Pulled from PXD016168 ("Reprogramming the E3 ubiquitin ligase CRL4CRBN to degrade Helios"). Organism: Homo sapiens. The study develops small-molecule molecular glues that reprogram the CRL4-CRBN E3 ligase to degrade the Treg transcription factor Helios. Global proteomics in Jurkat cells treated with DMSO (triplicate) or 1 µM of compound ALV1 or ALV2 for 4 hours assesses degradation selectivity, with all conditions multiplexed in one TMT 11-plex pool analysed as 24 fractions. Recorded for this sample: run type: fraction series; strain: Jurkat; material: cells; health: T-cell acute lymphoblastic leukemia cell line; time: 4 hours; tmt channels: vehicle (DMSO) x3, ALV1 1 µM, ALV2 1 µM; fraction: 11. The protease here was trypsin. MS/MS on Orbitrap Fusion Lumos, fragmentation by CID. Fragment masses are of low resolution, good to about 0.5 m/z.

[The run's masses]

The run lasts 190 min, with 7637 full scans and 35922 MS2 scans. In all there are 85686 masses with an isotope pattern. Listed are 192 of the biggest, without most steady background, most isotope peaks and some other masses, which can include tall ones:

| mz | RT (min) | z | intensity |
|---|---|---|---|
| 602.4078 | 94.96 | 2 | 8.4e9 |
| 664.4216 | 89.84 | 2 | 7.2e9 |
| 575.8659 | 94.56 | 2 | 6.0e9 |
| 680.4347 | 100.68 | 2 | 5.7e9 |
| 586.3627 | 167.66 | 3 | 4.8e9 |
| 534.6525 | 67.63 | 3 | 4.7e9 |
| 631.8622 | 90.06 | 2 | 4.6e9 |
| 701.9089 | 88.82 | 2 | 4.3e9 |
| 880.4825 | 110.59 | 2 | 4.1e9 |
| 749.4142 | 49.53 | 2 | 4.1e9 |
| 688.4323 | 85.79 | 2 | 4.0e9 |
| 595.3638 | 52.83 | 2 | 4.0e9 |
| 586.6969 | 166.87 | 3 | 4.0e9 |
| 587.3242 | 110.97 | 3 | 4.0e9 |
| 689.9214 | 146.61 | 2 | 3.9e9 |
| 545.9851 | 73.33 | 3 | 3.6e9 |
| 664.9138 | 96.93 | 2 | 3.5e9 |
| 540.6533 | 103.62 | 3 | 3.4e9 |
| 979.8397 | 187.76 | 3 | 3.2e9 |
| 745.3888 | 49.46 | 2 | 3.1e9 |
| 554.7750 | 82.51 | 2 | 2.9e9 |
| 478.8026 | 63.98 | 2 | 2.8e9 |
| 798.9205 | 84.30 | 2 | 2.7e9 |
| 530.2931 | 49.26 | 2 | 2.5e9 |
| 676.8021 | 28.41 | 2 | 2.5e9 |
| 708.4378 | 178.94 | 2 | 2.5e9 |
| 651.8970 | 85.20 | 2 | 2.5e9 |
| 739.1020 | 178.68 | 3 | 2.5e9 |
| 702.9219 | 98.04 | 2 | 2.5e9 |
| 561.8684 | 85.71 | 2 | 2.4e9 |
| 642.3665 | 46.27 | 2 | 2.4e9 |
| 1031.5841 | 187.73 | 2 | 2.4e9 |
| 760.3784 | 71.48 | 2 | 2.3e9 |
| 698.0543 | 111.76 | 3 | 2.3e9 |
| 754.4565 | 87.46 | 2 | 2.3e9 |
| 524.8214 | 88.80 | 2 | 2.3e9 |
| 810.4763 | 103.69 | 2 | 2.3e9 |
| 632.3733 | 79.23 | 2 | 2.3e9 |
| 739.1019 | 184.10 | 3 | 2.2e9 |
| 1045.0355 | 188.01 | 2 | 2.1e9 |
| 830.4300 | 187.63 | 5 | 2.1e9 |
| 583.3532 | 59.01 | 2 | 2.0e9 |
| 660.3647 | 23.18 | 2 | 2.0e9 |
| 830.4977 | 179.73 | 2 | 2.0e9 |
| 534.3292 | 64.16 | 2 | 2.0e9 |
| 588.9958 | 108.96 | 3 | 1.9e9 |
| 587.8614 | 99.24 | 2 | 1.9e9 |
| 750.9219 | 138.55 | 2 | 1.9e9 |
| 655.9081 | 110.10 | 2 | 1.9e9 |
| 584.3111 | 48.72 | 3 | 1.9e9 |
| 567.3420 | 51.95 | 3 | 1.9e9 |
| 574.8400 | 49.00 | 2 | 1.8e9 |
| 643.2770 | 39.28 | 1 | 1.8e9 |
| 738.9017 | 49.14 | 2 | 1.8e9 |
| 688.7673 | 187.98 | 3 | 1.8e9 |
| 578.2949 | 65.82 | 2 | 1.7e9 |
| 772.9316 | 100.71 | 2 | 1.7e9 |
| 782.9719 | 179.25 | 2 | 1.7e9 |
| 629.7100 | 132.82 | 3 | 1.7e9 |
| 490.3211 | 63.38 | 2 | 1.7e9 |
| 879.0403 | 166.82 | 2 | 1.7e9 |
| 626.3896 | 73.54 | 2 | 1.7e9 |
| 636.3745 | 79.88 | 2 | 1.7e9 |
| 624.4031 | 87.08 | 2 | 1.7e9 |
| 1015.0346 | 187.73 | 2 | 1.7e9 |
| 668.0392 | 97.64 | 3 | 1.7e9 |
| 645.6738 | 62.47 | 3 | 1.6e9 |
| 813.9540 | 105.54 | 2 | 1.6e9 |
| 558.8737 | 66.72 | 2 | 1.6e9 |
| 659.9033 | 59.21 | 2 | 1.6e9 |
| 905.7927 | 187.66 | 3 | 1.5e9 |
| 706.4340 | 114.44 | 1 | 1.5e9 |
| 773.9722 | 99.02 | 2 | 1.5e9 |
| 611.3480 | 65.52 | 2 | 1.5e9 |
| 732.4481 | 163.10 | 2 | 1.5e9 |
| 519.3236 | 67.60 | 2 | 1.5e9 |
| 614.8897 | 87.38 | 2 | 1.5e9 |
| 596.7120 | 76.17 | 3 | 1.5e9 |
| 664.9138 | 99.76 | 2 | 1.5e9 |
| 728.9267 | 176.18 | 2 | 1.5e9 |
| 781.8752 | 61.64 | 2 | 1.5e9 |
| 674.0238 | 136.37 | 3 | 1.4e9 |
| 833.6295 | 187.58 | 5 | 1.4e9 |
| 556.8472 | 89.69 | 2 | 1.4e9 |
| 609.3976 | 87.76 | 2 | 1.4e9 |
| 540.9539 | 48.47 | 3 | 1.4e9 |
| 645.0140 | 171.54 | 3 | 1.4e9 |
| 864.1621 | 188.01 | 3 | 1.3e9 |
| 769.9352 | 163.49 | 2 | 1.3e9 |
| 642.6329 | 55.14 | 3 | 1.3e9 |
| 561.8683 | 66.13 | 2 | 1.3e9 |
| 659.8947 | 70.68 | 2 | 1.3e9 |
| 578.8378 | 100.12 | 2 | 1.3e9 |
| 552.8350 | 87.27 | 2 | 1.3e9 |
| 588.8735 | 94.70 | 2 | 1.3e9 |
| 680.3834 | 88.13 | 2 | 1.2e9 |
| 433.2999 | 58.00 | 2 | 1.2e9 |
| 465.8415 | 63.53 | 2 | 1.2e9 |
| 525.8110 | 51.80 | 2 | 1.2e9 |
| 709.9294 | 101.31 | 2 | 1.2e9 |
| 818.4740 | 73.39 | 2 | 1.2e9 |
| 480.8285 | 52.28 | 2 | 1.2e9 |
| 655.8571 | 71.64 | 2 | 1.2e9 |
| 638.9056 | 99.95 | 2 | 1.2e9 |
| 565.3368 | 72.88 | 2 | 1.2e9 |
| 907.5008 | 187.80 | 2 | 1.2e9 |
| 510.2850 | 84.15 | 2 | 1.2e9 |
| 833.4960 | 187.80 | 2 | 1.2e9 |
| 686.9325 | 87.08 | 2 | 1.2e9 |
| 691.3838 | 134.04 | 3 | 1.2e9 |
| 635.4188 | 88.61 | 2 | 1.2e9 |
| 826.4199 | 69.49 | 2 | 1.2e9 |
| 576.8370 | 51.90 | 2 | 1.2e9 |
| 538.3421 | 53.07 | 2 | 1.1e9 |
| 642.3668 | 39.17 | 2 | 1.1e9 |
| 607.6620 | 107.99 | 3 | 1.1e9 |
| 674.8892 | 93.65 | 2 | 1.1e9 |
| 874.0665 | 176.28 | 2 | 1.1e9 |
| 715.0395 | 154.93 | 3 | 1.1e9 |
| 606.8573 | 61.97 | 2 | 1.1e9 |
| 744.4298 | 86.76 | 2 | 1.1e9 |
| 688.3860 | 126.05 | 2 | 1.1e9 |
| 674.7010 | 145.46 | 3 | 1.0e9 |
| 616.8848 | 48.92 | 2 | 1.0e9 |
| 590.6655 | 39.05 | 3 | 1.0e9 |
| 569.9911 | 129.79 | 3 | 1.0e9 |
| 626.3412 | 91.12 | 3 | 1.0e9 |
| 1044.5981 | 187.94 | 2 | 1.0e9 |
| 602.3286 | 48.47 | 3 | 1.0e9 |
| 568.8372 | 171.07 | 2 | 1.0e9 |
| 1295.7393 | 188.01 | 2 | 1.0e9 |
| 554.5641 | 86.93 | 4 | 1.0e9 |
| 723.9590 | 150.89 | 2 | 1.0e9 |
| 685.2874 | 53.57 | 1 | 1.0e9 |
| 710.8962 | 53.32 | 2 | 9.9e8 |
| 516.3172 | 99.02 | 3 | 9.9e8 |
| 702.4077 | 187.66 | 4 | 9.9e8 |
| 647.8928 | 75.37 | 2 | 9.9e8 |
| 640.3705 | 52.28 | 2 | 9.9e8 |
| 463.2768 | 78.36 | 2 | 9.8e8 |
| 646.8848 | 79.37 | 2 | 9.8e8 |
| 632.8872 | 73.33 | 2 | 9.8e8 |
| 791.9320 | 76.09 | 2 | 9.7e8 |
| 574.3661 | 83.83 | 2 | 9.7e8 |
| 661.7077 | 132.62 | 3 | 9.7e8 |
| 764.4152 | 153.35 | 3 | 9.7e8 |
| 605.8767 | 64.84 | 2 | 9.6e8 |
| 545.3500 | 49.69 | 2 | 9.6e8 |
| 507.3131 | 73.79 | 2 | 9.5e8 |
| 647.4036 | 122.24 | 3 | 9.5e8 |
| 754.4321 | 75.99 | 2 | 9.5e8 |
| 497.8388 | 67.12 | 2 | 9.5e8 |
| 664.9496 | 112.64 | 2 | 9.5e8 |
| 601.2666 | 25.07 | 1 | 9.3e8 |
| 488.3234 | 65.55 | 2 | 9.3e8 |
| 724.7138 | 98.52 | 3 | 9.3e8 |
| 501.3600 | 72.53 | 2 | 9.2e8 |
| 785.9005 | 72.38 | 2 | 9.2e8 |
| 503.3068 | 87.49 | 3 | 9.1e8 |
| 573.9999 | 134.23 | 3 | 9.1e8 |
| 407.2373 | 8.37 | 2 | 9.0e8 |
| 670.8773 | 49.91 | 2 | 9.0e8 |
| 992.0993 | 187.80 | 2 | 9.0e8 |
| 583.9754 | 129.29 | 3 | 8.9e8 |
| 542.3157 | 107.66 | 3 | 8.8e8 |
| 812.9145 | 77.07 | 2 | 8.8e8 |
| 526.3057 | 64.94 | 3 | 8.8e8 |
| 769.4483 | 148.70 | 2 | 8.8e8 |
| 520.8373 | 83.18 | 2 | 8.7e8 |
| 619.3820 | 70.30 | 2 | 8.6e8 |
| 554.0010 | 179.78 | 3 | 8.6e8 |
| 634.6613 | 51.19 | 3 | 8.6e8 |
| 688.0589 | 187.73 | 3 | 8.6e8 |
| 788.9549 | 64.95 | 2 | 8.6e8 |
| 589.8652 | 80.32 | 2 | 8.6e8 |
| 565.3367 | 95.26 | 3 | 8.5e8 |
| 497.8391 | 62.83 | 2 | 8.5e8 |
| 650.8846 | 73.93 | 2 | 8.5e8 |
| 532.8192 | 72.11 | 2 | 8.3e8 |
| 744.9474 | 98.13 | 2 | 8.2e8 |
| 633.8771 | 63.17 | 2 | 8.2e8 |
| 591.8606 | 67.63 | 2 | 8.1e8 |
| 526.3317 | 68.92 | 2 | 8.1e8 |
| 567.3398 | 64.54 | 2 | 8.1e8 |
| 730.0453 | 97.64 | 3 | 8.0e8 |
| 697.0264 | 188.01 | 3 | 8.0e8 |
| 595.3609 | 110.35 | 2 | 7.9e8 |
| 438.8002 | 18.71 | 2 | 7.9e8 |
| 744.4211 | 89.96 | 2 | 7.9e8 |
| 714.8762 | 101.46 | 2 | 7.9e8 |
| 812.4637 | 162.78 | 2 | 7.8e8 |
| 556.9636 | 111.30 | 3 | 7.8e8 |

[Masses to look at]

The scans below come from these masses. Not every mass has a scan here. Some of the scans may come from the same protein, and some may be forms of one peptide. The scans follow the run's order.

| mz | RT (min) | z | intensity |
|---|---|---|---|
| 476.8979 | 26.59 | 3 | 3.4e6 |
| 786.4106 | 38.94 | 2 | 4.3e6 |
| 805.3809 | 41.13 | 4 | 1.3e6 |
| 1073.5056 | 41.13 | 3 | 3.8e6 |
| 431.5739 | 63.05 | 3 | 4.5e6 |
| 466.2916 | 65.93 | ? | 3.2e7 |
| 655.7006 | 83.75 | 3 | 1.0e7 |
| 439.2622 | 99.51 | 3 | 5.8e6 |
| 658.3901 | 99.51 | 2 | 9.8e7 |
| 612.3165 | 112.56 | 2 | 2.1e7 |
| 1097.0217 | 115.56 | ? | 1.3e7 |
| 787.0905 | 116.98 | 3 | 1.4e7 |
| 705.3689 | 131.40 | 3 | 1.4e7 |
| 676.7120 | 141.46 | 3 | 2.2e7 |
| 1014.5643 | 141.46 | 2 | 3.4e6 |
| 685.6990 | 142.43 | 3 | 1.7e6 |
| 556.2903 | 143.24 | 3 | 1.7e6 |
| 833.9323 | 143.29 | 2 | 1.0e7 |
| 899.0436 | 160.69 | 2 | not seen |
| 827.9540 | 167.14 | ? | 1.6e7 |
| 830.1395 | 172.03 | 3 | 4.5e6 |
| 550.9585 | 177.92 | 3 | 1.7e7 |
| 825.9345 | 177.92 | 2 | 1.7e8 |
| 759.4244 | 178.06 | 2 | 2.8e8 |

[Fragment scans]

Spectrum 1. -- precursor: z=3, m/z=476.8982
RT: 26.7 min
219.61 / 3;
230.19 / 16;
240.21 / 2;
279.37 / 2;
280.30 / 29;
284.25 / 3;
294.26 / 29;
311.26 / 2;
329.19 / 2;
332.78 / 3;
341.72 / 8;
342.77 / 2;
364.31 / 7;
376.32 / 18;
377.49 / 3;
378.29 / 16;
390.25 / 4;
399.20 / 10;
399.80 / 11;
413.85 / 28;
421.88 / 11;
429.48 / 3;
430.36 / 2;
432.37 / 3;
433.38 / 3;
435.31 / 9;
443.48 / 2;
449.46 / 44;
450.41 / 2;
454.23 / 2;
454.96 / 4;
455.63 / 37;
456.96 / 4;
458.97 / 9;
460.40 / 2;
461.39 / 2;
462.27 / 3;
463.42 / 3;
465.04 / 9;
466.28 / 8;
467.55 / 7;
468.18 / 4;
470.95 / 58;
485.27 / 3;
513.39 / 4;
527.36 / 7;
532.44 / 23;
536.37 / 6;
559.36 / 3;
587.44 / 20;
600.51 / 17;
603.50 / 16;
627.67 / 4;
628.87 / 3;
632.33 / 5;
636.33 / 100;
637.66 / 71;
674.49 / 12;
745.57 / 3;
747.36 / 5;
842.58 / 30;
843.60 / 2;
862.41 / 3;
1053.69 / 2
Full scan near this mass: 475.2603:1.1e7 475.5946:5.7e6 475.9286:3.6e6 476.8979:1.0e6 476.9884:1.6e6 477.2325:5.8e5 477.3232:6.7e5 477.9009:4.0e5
Proposed peptide: (tmt)-VHTDDFYM(ox)R
Estimated confidence: 90%
Annotation: 284.25 -> b3^2, 329.19 -> b1, 341.72 -> b4^2, 399.20 -> b5^2, 468.18 -> y3-NH3, 470.95 -> precursor-H2O^3, 485.27 -> y3, 632.33 -> y4, 747.36 -> y5, 862.41 -> y6

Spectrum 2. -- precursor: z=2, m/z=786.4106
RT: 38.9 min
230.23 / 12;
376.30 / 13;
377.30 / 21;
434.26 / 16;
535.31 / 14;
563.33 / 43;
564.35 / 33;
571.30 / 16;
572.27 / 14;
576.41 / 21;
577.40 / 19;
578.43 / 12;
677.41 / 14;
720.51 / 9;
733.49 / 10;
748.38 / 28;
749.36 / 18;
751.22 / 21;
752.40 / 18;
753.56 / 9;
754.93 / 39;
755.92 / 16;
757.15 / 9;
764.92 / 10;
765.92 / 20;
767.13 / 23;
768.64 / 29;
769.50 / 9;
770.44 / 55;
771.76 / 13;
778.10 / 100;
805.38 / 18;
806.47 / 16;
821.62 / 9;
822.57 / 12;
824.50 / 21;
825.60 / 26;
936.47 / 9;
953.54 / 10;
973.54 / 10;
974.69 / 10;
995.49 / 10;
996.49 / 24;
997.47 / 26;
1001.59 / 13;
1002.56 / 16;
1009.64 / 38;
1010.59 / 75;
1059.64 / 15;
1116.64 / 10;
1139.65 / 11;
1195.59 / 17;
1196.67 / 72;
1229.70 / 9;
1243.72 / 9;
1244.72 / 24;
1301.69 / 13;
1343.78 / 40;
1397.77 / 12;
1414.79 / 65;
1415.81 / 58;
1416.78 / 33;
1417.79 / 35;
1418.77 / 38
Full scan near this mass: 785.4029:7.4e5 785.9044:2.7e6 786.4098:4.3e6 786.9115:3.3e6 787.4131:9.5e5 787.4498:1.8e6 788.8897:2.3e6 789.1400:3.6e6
Proposed peptide: (tmt)-FGQ(deam)GGAGPVGGQGPR
Estimated confidence: 95%
Annotation: 377.30 -> b1, 434.26 -> b2, 535.31 -> a3, 563.33 -> b3, 571.30 -> y6, 677.41 -> b5, 720.51 -> a6, 748.38 -> b6, 749.36 -> b6+i, 805.38 -> b7, 824.50 -> y9, 973.54 -> a9, 1001.59 -> b9, 1009.64 -> y12, 1195.59 -> y14, 1243.72 -> b12, 1397.77 -> b14

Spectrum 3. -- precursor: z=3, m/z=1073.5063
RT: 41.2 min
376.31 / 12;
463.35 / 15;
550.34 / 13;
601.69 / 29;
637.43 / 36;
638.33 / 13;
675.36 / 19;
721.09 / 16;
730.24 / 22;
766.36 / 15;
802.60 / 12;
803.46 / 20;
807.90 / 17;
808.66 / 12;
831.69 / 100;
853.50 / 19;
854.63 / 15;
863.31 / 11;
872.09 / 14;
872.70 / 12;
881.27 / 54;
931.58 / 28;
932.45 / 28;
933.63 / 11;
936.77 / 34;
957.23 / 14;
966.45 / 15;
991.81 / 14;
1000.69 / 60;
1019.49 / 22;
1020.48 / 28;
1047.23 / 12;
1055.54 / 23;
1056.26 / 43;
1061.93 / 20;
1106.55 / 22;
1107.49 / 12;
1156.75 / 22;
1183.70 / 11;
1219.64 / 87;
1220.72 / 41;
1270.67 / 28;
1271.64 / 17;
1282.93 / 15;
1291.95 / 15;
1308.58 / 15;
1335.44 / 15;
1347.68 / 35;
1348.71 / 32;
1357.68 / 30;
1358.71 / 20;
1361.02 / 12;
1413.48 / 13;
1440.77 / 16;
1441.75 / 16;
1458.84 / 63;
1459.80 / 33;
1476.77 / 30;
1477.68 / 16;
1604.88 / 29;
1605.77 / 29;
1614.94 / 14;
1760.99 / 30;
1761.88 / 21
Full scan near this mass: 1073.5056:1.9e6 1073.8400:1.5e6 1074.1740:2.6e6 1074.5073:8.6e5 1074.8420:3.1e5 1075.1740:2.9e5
Proposed peptide: (tmt)-ENMAQESSIQEQGVTSNTSDSESSSK(tmt)
Estimated confidence: 99%
Annotation: 376.31 -> y1, 463.35 -> y2, 550.34 -> y3, 637.43 -> y4, 638.33 -> y4+i, 675.36 -> b4, 766.36 -> y5, 803.46 -> b5, 807.90 -> y14^2, 831.69 -> b13^2, 853.50 -> y6, 872.09 -> y15^2 or b14-H2O^2, 881.27 -> b14^2, 931.58 -> b15^2, 932.45 -> b6, 933.63 -> b6+i, 936.77 -> y16^2, 1000.69 -> y17^2, 1019.49 -> b7, 1055.54 -> y8, 1106.55 -> b8, 1107.49 -> b8+i, 1156.75 -> y9, 1183.70 -> b20^2, 1219.64 -> b9, 1220.72 -> b9+i, 1270.67 -> y10, 1271.64 -> y10+i, 1291.95 -> b22^2, 1308.58 -> y23^2, 1335.44 -> b23^2, 1347.68 -> b10, 1348.71 -> b10+i, 1357.68 -> y11, 1358.71 -> y11+i, 1440.77 -> y12-H2O, 1441.75 -> y12-H2O+i, 1458.84 -> y12, 1459.80 -> y12+i, 1476.77 -> b11, 1477.68 -> b11+i, 1604.88 -> b12, 1605.77 -> b12+i, 1614.94 -> y14, 1760.99 -> b14, 1761.88 -> b14+i

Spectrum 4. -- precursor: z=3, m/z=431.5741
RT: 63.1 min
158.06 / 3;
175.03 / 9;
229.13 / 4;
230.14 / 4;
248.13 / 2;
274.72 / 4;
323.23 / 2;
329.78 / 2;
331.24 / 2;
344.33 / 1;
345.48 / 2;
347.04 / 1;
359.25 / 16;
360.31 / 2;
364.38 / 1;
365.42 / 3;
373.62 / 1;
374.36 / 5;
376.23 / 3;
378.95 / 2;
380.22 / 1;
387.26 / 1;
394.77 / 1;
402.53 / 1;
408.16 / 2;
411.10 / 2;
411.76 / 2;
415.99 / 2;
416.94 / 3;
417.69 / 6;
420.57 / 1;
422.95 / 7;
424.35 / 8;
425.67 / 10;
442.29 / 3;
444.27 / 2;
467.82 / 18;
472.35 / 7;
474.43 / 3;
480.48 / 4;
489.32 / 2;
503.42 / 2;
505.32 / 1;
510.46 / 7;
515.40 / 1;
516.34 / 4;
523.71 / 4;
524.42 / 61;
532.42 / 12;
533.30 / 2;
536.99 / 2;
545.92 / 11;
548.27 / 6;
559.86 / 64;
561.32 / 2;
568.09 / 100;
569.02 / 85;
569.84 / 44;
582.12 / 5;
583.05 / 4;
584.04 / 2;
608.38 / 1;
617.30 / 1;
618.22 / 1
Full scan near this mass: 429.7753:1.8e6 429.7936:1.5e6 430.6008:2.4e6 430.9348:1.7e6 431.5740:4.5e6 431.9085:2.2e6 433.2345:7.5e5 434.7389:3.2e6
Proposed peptide: none found

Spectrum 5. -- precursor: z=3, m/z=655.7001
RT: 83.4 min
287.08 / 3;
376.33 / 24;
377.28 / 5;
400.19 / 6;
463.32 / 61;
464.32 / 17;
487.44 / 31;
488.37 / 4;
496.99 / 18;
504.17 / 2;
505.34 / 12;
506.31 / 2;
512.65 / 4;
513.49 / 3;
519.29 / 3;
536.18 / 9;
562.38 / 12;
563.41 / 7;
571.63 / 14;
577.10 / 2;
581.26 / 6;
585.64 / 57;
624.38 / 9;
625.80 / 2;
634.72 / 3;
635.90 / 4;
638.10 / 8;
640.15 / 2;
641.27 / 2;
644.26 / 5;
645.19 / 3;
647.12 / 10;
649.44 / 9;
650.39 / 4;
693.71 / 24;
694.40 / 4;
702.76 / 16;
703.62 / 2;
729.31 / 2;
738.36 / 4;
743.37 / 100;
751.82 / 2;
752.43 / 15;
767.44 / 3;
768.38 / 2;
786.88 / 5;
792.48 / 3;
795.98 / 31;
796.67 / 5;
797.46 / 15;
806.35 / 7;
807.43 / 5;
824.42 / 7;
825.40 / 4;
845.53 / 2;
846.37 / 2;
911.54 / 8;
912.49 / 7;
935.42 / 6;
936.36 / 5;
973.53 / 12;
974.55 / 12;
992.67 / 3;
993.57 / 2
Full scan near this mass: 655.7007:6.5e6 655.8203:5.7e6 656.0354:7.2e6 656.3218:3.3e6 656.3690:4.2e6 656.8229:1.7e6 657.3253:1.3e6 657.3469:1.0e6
Proposed peptide: (tmt)-HTTFEQPVFSVSK(tmt)
Estimated confidence: 99%
Annotation: 376.33 -> y1, 377.28 -> y1+i, 463.32 -> y2, 464.32 -> y2+i, 487.44 -> b6^2, 496.99 -> y7^2, 536.18 -> b7^2, 562.38 -> y3, 585.64 -> b8^2, 649.44 -> y4, 650.39 -> y4+i, 702.76 -> b10^2, 743.37 -> b11-H2O^2 or b11-NH3^2, 845.53 -> b5, 973.53 -> b6, 992.67 -> y7, 993.57 -> y7+i

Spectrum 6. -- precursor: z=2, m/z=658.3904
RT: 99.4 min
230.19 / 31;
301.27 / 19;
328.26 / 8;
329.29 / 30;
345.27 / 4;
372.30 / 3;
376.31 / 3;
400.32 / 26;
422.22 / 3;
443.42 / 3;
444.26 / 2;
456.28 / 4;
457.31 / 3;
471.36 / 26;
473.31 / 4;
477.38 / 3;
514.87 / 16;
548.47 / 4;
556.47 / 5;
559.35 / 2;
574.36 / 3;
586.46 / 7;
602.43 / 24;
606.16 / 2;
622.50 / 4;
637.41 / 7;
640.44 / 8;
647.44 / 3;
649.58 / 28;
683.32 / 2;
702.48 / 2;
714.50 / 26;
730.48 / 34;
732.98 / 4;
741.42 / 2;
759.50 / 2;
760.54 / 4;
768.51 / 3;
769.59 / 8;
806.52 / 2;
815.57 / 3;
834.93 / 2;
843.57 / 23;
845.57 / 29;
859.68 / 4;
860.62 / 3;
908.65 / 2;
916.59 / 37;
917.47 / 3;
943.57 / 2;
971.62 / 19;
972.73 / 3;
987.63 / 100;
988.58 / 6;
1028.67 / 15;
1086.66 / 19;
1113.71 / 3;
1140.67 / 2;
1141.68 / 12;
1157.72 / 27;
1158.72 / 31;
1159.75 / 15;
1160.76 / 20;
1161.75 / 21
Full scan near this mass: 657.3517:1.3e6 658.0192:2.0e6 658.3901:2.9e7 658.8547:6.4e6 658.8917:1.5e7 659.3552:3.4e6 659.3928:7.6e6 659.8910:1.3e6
Proposed peptide: (tmt)-VAAMGALQGLR
Estimated confidence: 99%
Annotation: 301.27 -> a1, 328.26 -> y3-NH3, 329.29 -> b1, 345.27 -> y3, 372.30 -> a2, 400.32 -> b2, 443.42 -> a3, 456.28 -> y4-NH3, 471.36 -> b3, 473.31 -> y4, 574.36 -> a4, 586.46 -> y5, 602.43 -> b4, 640.44 -> y6-NH3, 649.58 -> precursor-H2O^2, 702.48 -> a6, 714.50 -> y7, 730.48 -> b6, 815.57 -> a7, 843.57 -> b7, 845.57 -> y8, 916.59 -> y9, 917.47 -> y9+i, 971.62 -> b8, 972.73 -> b8+i, 987.63 -> y10, 988.58 -> y10+i, 1028.67 -> b9, 1113.71 -> a10, 1141.68 -> b10

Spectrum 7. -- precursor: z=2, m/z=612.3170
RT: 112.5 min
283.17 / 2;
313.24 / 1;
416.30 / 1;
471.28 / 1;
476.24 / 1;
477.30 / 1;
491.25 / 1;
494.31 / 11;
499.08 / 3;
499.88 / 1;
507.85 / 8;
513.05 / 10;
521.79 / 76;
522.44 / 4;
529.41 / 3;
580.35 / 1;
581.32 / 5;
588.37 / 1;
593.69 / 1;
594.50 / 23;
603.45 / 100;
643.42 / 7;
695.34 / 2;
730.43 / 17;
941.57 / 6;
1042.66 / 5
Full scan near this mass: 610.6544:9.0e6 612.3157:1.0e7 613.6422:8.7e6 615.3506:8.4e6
Proposed peptide: (tmt)-WLNSPNTY
Estimated confidence: 99%
Annotation: 283.17 -> y2, 416.30 -> b1, 476.24 -> y4-H2O, 494.31 -> y4, 529.41 -> b2, 581.32 -> y5, 603.45 -> precursor-H2O^2, 643.42 -> b3, 695.34 -> y6, 730.43 -> b4, 941.57 -> b6, 1042.66 -> b7

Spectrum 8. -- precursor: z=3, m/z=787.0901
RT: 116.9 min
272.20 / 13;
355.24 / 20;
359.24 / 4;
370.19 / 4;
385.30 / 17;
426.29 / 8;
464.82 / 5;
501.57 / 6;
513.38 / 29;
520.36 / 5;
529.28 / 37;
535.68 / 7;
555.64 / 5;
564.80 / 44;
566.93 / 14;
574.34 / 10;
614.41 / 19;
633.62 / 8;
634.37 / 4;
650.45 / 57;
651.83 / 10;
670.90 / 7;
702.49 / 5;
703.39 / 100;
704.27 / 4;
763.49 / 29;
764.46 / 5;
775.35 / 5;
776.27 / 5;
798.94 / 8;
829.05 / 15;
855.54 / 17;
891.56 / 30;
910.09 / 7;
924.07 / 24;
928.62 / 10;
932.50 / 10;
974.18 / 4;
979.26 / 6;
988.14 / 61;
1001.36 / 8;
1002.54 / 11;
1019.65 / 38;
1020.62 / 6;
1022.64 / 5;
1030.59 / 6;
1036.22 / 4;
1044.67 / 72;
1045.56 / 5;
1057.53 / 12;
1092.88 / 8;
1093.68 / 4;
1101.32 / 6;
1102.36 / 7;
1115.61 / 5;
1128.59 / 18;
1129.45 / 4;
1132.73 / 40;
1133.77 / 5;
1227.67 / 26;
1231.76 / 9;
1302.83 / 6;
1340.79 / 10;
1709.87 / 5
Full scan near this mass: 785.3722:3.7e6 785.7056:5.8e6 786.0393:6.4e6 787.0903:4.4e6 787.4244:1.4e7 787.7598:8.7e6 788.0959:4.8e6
Proposed peptide: (tmt)-ESGAEPQEAVLQQLHQLPR
Estimated confidence: 99%
Annotation: 272.20 -> y2, 359.24 -> b1, 385.30 -> y3, 464.82 -> b7^2, 513.38 -> y4, 529.28 -> b8^2, 564.80 -> b9^2, 566.93 -> y9^2, 574.34 -> b4, 614.41 -> b10^2, 650.45 -> y5, 651.83 -> y11^2, 670.90 -> b11^2, 703.39 -> b5, 704.27 -> b5+i, 763.49 -> y6, 764.46 -> y6+i, 798.94 -> b13^2, 829.05 -> y14^2, 855.54 -> b14^2, 891.56 -> y7, 924.07 -> b15^2, 928.62 -> b7, 988.14 -> b16^2, 1001.36 -> y18^2, 1002.54 -> y8-NH3, 1019.65 -> y8, 1020.62 -> y8+i, 1044.67 -> b17^2, 1057.53 -> b8, 1128.59 -> b9, 1129.45 -> b9+i, 1132.73 -> y9, 1133.77 -> y9+i, 1227.67 -> b10, 1231.76 -> y10, 1302.83 -> y11, 1340.79 -> b11, 1709.87 -> b14

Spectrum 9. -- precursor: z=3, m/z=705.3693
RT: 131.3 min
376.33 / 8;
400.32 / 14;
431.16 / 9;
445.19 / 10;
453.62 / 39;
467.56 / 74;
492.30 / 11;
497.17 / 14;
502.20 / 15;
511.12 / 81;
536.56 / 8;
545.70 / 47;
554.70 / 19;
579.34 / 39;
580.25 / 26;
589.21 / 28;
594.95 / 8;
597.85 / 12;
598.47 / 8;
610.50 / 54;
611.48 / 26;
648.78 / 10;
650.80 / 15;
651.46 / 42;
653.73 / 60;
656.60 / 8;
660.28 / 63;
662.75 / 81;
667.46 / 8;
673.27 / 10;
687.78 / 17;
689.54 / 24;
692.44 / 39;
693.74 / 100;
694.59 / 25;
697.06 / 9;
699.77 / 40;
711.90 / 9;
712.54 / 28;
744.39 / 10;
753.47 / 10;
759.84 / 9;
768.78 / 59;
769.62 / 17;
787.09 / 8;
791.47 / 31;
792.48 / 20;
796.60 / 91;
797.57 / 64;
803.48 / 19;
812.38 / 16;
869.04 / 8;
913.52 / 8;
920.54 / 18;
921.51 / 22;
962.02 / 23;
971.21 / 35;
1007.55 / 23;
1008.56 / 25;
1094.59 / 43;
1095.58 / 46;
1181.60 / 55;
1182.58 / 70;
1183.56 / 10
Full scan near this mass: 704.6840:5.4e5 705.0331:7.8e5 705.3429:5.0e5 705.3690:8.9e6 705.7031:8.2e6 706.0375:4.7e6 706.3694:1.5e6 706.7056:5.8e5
Proposed peptide: (tmt)-VAPLWHSSSEVISMADR
Estimated confidence: 99%
Annotation: 400.32 -> b2, 467.56 -> b6^2, 492.30 -> y4, 511.12 -> b7^2, 554.70 -> b8^2, 579.34 -> y5, 597.85 -> b9^2, 610.50 -> b4, 611.48 -> b4+i, 660.28 -> y12^2, 662.75 -> b10^2, 692.44 -> y6, 699.77 -> precursor-H2O^3, 711.90 -> b11^2, 768.78 -> b12^2, 791.47 -> y7, 792.48 -> y7+i, 796.60 -> b5, 920.54 -> y8, 1007.55 -> y9, 1094.59 -> y10, 1181.60 -> y11

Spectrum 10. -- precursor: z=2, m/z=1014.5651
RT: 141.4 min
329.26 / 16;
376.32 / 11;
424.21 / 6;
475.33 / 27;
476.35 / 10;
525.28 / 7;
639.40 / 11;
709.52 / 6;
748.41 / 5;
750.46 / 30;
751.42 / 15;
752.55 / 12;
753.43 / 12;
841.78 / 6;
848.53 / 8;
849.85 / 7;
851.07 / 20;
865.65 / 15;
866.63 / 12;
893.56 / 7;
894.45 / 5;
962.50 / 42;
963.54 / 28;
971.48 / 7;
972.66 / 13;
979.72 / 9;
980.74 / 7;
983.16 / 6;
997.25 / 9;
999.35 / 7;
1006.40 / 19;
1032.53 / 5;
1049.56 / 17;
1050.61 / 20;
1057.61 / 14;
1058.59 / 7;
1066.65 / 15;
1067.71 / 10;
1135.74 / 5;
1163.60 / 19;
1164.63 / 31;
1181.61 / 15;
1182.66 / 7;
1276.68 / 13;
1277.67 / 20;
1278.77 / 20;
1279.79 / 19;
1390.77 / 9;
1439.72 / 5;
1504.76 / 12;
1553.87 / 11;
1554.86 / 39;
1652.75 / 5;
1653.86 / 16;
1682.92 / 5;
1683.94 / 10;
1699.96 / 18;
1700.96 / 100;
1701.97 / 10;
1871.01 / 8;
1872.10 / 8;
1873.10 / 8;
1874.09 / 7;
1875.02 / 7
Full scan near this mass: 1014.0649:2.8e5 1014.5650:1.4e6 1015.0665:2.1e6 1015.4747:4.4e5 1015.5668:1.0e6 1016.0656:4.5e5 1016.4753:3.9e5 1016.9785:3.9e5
Proposed peptide: (tmt)-VPVNLLNSPDC(cam)DVK(tmt)
Estimated confidence: 99%
Annotation: 329.26 -> b1, 376.32 -> y1, 475.33 -> y2, 476.35 -> y2+i, 639.40 -> b4, 750.46 -> y4, 751.42 -> y4+i, 752.55 -> b5, 865.65 -> b6, 962.50 -> y6, 963.54 -> y6+i, 979.72 -> b7, 980.74 -> b7+i, 1006.40 -> precursor-NH3^2, 1032.53 -> y7-NH3, 1049.56 -> y7, 1066.65 -> b8, 1067.71 -> b8+i, 1135.74 -> a9, 1163.60 -> y8, 1276.68 -> y9, 1278.77 -> b10, 1279.79 -> b10+i, 1553.87 -> b12, 1652.75 -> b13, 1682.92 -> y13-NH3, 1699.96 -> y13

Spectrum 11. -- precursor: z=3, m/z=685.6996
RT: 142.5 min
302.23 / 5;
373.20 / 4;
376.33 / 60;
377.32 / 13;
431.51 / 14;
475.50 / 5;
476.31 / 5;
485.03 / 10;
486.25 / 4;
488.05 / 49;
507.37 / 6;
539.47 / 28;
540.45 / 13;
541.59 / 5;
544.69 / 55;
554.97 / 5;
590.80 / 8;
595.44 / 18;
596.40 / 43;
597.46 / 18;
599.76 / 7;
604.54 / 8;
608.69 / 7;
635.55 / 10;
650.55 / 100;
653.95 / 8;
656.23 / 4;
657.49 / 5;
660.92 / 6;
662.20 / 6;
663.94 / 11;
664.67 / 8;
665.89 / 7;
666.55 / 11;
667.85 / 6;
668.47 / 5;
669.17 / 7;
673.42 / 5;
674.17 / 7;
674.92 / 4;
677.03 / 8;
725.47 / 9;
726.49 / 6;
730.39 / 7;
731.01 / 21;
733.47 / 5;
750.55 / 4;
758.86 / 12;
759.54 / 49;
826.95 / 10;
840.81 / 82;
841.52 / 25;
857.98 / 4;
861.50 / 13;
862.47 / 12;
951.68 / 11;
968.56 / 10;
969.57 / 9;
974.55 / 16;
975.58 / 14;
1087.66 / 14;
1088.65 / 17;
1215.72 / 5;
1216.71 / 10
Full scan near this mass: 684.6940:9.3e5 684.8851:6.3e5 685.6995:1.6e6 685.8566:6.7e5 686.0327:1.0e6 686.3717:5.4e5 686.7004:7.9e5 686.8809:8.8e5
Proposed peptide: (tmt)-YNPEQLLQDEGYK(tmt)
Estimated confidence: 99%
Annotation: 376.33 -> y1, 377.32 -> y1+i, 431.51 -> b5^2, 485.03 -> y6^2, 488.05 -> b6^2, 507.37 -> b2, 539.47 -> y2, 540.45 -> y2+i, 544.69 -> b7^2, 596.40 -> y3, 597.46 -> y3+i, 662.20 -> y9^2, 725.47 -> y4, 730.39 -> b10^2, 733.47 -> b4, 758.86 -> b11^2, 840.81 -> b12^2, 861.50 -> b5, 968.56 -> y6, 974.55 -> b6, 1087.66 -> b7, 1215.72 -> b8

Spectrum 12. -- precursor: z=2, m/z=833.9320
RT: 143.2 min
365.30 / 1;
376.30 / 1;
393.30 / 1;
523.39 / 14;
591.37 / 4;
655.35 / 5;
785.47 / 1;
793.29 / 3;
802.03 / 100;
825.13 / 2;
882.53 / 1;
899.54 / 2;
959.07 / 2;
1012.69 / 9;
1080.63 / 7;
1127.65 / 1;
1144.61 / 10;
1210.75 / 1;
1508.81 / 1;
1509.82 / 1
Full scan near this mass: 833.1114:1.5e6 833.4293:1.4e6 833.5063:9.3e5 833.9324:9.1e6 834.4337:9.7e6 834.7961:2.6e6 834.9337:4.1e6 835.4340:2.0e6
Proposed peptide: (tmt)-YM(ox)DINFDFK(tmt)
Estimated confidence: 99%
Annotation: 365.30 -> a1, 376.30 -> y1, 393.30 -> b1, 523.39 -> y2, 655.35 -> b3, 899.54 -> y5, 1012.69 -> y6, 1144.61 -> b7

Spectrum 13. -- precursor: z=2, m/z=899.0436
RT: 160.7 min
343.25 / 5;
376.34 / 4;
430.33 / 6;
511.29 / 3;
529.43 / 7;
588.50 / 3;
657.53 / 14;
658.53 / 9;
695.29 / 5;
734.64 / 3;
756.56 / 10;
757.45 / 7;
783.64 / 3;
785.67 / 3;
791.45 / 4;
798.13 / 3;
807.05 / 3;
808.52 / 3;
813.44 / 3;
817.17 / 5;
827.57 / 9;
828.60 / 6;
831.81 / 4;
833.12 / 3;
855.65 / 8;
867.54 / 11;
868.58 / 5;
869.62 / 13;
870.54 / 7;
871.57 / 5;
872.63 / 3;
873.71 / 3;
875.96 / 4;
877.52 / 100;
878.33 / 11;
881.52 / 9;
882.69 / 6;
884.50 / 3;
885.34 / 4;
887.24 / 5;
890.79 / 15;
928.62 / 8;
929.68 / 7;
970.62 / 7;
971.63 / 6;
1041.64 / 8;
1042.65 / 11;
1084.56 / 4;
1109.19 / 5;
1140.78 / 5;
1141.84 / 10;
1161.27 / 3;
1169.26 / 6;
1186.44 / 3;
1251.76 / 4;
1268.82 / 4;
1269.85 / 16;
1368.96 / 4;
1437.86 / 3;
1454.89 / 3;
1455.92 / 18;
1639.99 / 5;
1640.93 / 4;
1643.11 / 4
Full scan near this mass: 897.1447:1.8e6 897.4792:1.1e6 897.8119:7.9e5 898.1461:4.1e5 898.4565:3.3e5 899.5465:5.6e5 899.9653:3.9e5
Proposed peptide: (tmt)-ISVQVATPALNLSVR
Estimated confidence: 99%
Annotation: 430.33 -> b2, 529.43 -> b3, 588.50 -> y5, 657.53 -> b4, 756.56 -> b5, 827.57 -> b6, 828.60 -> b6+i, 869.62 -> y8, 870.54 -> y8+i, 928.62 -> b7, 970.62 -> y9, 971.63 -> y9+i, 1041.64 -> y10, 1140.78 -> y11, 1251.76 -> y12-NH3, 1268.82 -> y12, 1437.86 -> y14-NH3, 1454.89 -> y14

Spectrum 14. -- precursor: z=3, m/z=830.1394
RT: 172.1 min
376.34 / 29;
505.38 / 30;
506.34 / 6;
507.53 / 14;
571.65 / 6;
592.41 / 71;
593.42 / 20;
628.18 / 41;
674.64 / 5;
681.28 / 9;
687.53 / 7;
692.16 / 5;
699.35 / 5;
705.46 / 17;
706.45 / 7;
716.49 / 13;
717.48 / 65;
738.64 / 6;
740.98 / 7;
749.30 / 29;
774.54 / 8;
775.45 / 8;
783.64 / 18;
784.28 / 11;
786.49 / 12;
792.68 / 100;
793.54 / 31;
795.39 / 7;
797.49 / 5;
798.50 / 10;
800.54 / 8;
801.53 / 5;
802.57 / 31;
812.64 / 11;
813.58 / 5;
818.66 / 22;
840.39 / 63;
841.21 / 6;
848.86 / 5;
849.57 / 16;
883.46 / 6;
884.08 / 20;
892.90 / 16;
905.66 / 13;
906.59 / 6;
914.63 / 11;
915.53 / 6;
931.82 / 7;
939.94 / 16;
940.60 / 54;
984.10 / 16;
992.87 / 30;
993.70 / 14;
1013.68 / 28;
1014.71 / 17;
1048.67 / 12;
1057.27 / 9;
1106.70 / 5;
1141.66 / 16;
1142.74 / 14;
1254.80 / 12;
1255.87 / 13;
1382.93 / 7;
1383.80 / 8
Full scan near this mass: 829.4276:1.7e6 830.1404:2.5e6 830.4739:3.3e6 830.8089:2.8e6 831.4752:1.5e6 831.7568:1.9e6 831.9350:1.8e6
Proposed peptide: (tmt)-QLTDLNVQLQNSISLSEK(tmt)
Estimated confidence: 99%
Annotation: 376.34 -> y1, 505.38 -> y2, 506.34 -> y2+i, 507.53 -> b7^2, 592.41 -> y3, 593.42 -> y3+i, 628.18 -> b9^2, 674.64 -> y10^2, 692.16 -> b10^2, 705.46 -> y4, 706.45 -> y4+i, 738.64 -> y11^2, 749.30 -> b11^2, 774.54 -> y5-H2O, 775.45 -> y5-NH3, 792.68 -> b12^2, 800.54 -> b5, 801.53 -> b5+i, 883.46 -> b14-H2O^2, 892.90 -> b14^2 or y14-H2O^2, 905.66 -> y6, 906.59 -> y6+i, 914.63 -> b6, 915.53 -> b6+i, 992.87 -> b16^2, 1013.68 -> b7, 1014.71 -> b7+i, 1057.27 -> b17^2 or y17-H2O^2, 1106.70 -> y8, 1141.66 -> b8, 1142.74 -> b8+i, 1254.80 -> b9, 1382.93 -> b10

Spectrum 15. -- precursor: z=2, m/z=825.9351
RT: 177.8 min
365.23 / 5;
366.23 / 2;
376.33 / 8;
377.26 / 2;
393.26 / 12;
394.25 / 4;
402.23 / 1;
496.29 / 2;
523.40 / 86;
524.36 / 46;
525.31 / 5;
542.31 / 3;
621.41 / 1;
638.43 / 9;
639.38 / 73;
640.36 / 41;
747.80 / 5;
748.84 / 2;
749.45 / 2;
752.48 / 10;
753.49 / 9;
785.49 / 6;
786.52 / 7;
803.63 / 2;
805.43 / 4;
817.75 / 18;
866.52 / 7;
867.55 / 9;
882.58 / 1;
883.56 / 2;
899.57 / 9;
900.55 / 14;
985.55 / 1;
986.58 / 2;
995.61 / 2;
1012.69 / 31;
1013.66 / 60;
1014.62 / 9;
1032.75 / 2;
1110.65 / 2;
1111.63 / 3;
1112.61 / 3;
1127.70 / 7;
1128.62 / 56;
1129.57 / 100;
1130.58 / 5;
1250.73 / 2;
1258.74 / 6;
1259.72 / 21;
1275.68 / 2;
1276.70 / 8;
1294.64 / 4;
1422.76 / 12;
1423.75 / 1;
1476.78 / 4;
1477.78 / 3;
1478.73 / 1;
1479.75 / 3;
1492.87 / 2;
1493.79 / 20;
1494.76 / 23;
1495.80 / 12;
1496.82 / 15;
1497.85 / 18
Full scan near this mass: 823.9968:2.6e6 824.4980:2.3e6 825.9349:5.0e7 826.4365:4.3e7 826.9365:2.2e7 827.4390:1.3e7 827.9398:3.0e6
Relative to scan 12, this peptide measures about 15.99 Da lighter. The peaks in common include that scan's y1, y2, y5 and y6. Shifted by that mass: that scan's b3 to 639.38, b7 to 1128.62.
Proposed peptide: (tmt)-YMDINFDFK(tmt)
Estimated confidence: 99%
Annotation: 365.23 -> a1, 376.33 -> y1, 377.26 -> y1+i, 393.26 -> b1 or y4^2, 523.40 -> y2, 638.43 -> y3, 639.38 -> b3, 752.48 -> b4, 785.49 -> y4, 866.52 -> b5, 899.57 -> y5, 1012.69 -> y6, 1013.66 -> b6, 1014.62 -> b6+i, 1111.63 -> b7-NH3, 1112.61 -> b7-NH3+i, 1127.70 -> y7, 1128.62 -> b7, 1258.74 -> y8, 1275.68 -> b8

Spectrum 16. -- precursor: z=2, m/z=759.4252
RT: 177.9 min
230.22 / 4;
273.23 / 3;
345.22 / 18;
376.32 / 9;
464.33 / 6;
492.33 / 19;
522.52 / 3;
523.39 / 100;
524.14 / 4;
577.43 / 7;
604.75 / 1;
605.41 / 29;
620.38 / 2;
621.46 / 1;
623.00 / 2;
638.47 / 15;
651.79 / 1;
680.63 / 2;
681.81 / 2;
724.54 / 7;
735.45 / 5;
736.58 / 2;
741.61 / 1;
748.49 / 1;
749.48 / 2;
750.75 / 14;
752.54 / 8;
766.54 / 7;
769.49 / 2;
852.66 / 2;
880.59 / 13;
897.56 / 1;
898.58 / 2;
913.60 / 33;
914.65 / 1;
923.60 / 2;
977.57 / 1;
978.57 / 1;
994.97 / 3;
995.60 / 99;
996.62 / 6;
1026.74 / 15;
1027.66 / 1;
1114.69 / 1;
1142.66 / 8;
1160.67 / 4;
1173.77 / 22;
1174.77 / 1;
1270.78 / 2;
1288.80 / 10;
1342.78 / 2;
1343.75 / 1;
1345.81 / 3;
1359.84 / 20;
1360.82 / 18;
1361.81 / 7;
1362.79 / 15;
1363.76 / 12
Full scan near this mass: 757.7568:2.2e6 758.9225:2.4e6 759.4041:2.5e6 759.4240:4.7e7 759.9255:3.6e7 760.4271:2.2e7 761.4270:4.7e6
Proposed peptide: (tmt)-DFLFQDFK(tmt)
Estimated confidence: 99%
Annotation: 345.22 -> b1, 376.32 -> y1, 464.33 -> a2, 492.33 -> b2, 523.39 -> y2, 577.43 -> a3, 605.41 -> b3, 638.47 -> y3, 724.54 -> a4, 735.45 -> b4-NH3, 736.58 -> b4-NH3+i, 748.49 -> y4-H2O, 749.48 -> y4-NH3, 750.75 -> precursor-H2O^2, 752.54 -> b4, 766.54 -> y4, 852.66 -> a5, 880.59 -> b5, 913.60 -> y5, 914.65 -> y5+i, 977.57 -> b6-H2O, 995.60 -> b6, 996.62 -> b6+i, 1026.74 -> y6, 1027.66 -> y6+i, 1142.66 -> b7, 1173.77 -> y7, 1174.77 -> y7+i

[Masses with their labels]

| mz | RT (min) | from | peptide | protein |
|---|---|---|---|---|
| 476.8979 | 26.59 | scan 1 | (tmt)-VHTDDFYM(ox)R | SIPA1L1 |
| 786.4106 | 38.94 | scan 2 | (tmt)-FGQ(deam)GGAGPVGGQGPR | SFPQ |
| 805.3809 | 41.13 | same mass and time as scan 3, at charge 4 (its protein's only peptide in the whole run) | (tmt)-ENMAQESSIQEQGVTSNTSDSESSSK(tmt) | DLG3 (or a close relative) (rests on one peptide) |
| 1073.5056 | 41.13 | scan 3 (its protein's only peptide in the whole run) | (tmt)-ENMAQESSIQEQGVTSNTSDSESSSK(tmt) | DLG3 (or a close relative) (rests on one peptide) |
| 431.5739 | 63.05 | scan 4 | unknown | - |
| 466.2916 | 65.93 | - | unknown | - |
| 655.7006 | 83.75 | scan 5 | (tmt)-HTTFEQPVFSVSK(tmt) | TTK |
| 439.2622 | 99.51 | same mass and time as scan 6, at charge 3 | (tmt)-VAAMGALQGLR | MYO1G |
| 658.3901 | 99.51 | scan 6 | (tmt)-VAAMGALQGLR | MYO1G |
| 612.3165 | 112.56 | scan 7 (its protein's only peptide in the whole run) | (tmt)-WLNSPNTY | ADD3 (rests on one peptide) |
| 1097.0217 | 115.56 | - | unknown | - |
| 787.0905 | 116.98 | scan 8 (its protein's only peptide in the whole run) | (tmt)-ESGAEPQEAVLQQLHQLPR | LRRC45 (rests on one peptide) |
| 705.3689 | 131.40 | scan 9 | (tmt)-VAPLWHSSSEVISMADR | SIPA1L1 |
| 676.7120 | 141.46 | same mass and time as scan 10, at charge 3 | (tmt)-VPVNLLNSPDC(cam)DVK(tmt) | TTK |
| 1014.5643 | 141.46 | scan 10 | (tmt)-VPVNLLNSPDC(cam)DVK(tmt) | TTK |
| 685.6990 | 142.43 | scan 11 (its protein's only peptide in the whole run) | (tmt)-YNPEQLLQDEGYK(tmt) | CHD9 (rests on one peptide) |
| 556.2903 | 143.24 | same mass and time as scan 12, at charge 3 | (tmt)-YM(ox)DINFDFK(tmt) | MYO1G (or a close relative) |
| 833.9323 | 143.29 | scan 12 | (tmt)-YM(ox)DINFDFK(tmt) | MYO1G (or a close relative) |
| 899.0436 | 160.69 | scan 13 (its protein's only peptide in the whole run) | (tmt)-ISVQVATPALNLSVR | ATG2B (rests on one peptide) |
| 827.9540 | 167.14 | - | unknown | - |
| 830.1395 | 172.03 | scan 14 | (tmt)-QLTDLNVQLQNSISLSEK(tmt) | GOLGA4 |
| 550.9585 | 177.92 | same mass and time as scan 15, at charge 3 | (tmt)-YMDINFDFK(tmt) | MYO1G (or a close relative) |
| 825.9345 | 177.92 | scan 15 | (tmt)-YMDINFDFK(tmt) | MYO1G (or a close relative) |
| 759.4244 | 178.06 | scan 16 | (tmt)-DFLFQDFK(tmt) | MYO1G |

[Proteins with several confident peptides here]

- Scans 1 and 9: 2 peptides of Signal-induced proliferation-associated 1-like protein 1 (SIPA1L1, O43166). These scans cover residues 29-37 and 1359-1375 of its 1804 residues.
- Scans 5 and 10: 2 peptides of Dual specificity protein kinase TTK (TTK, P33981). These scans cover residues 274-287 and 422-434 of its 857 residues.
- Scans 6, 12, 15 and 16: 3 peptides of Unconventional myosin-Ig (MYO1G, B0I1T2). These scans cover residues 165-173, 537-544 and 816-826 of its 1018 residues. 1 of the peptides could also come from a close relative.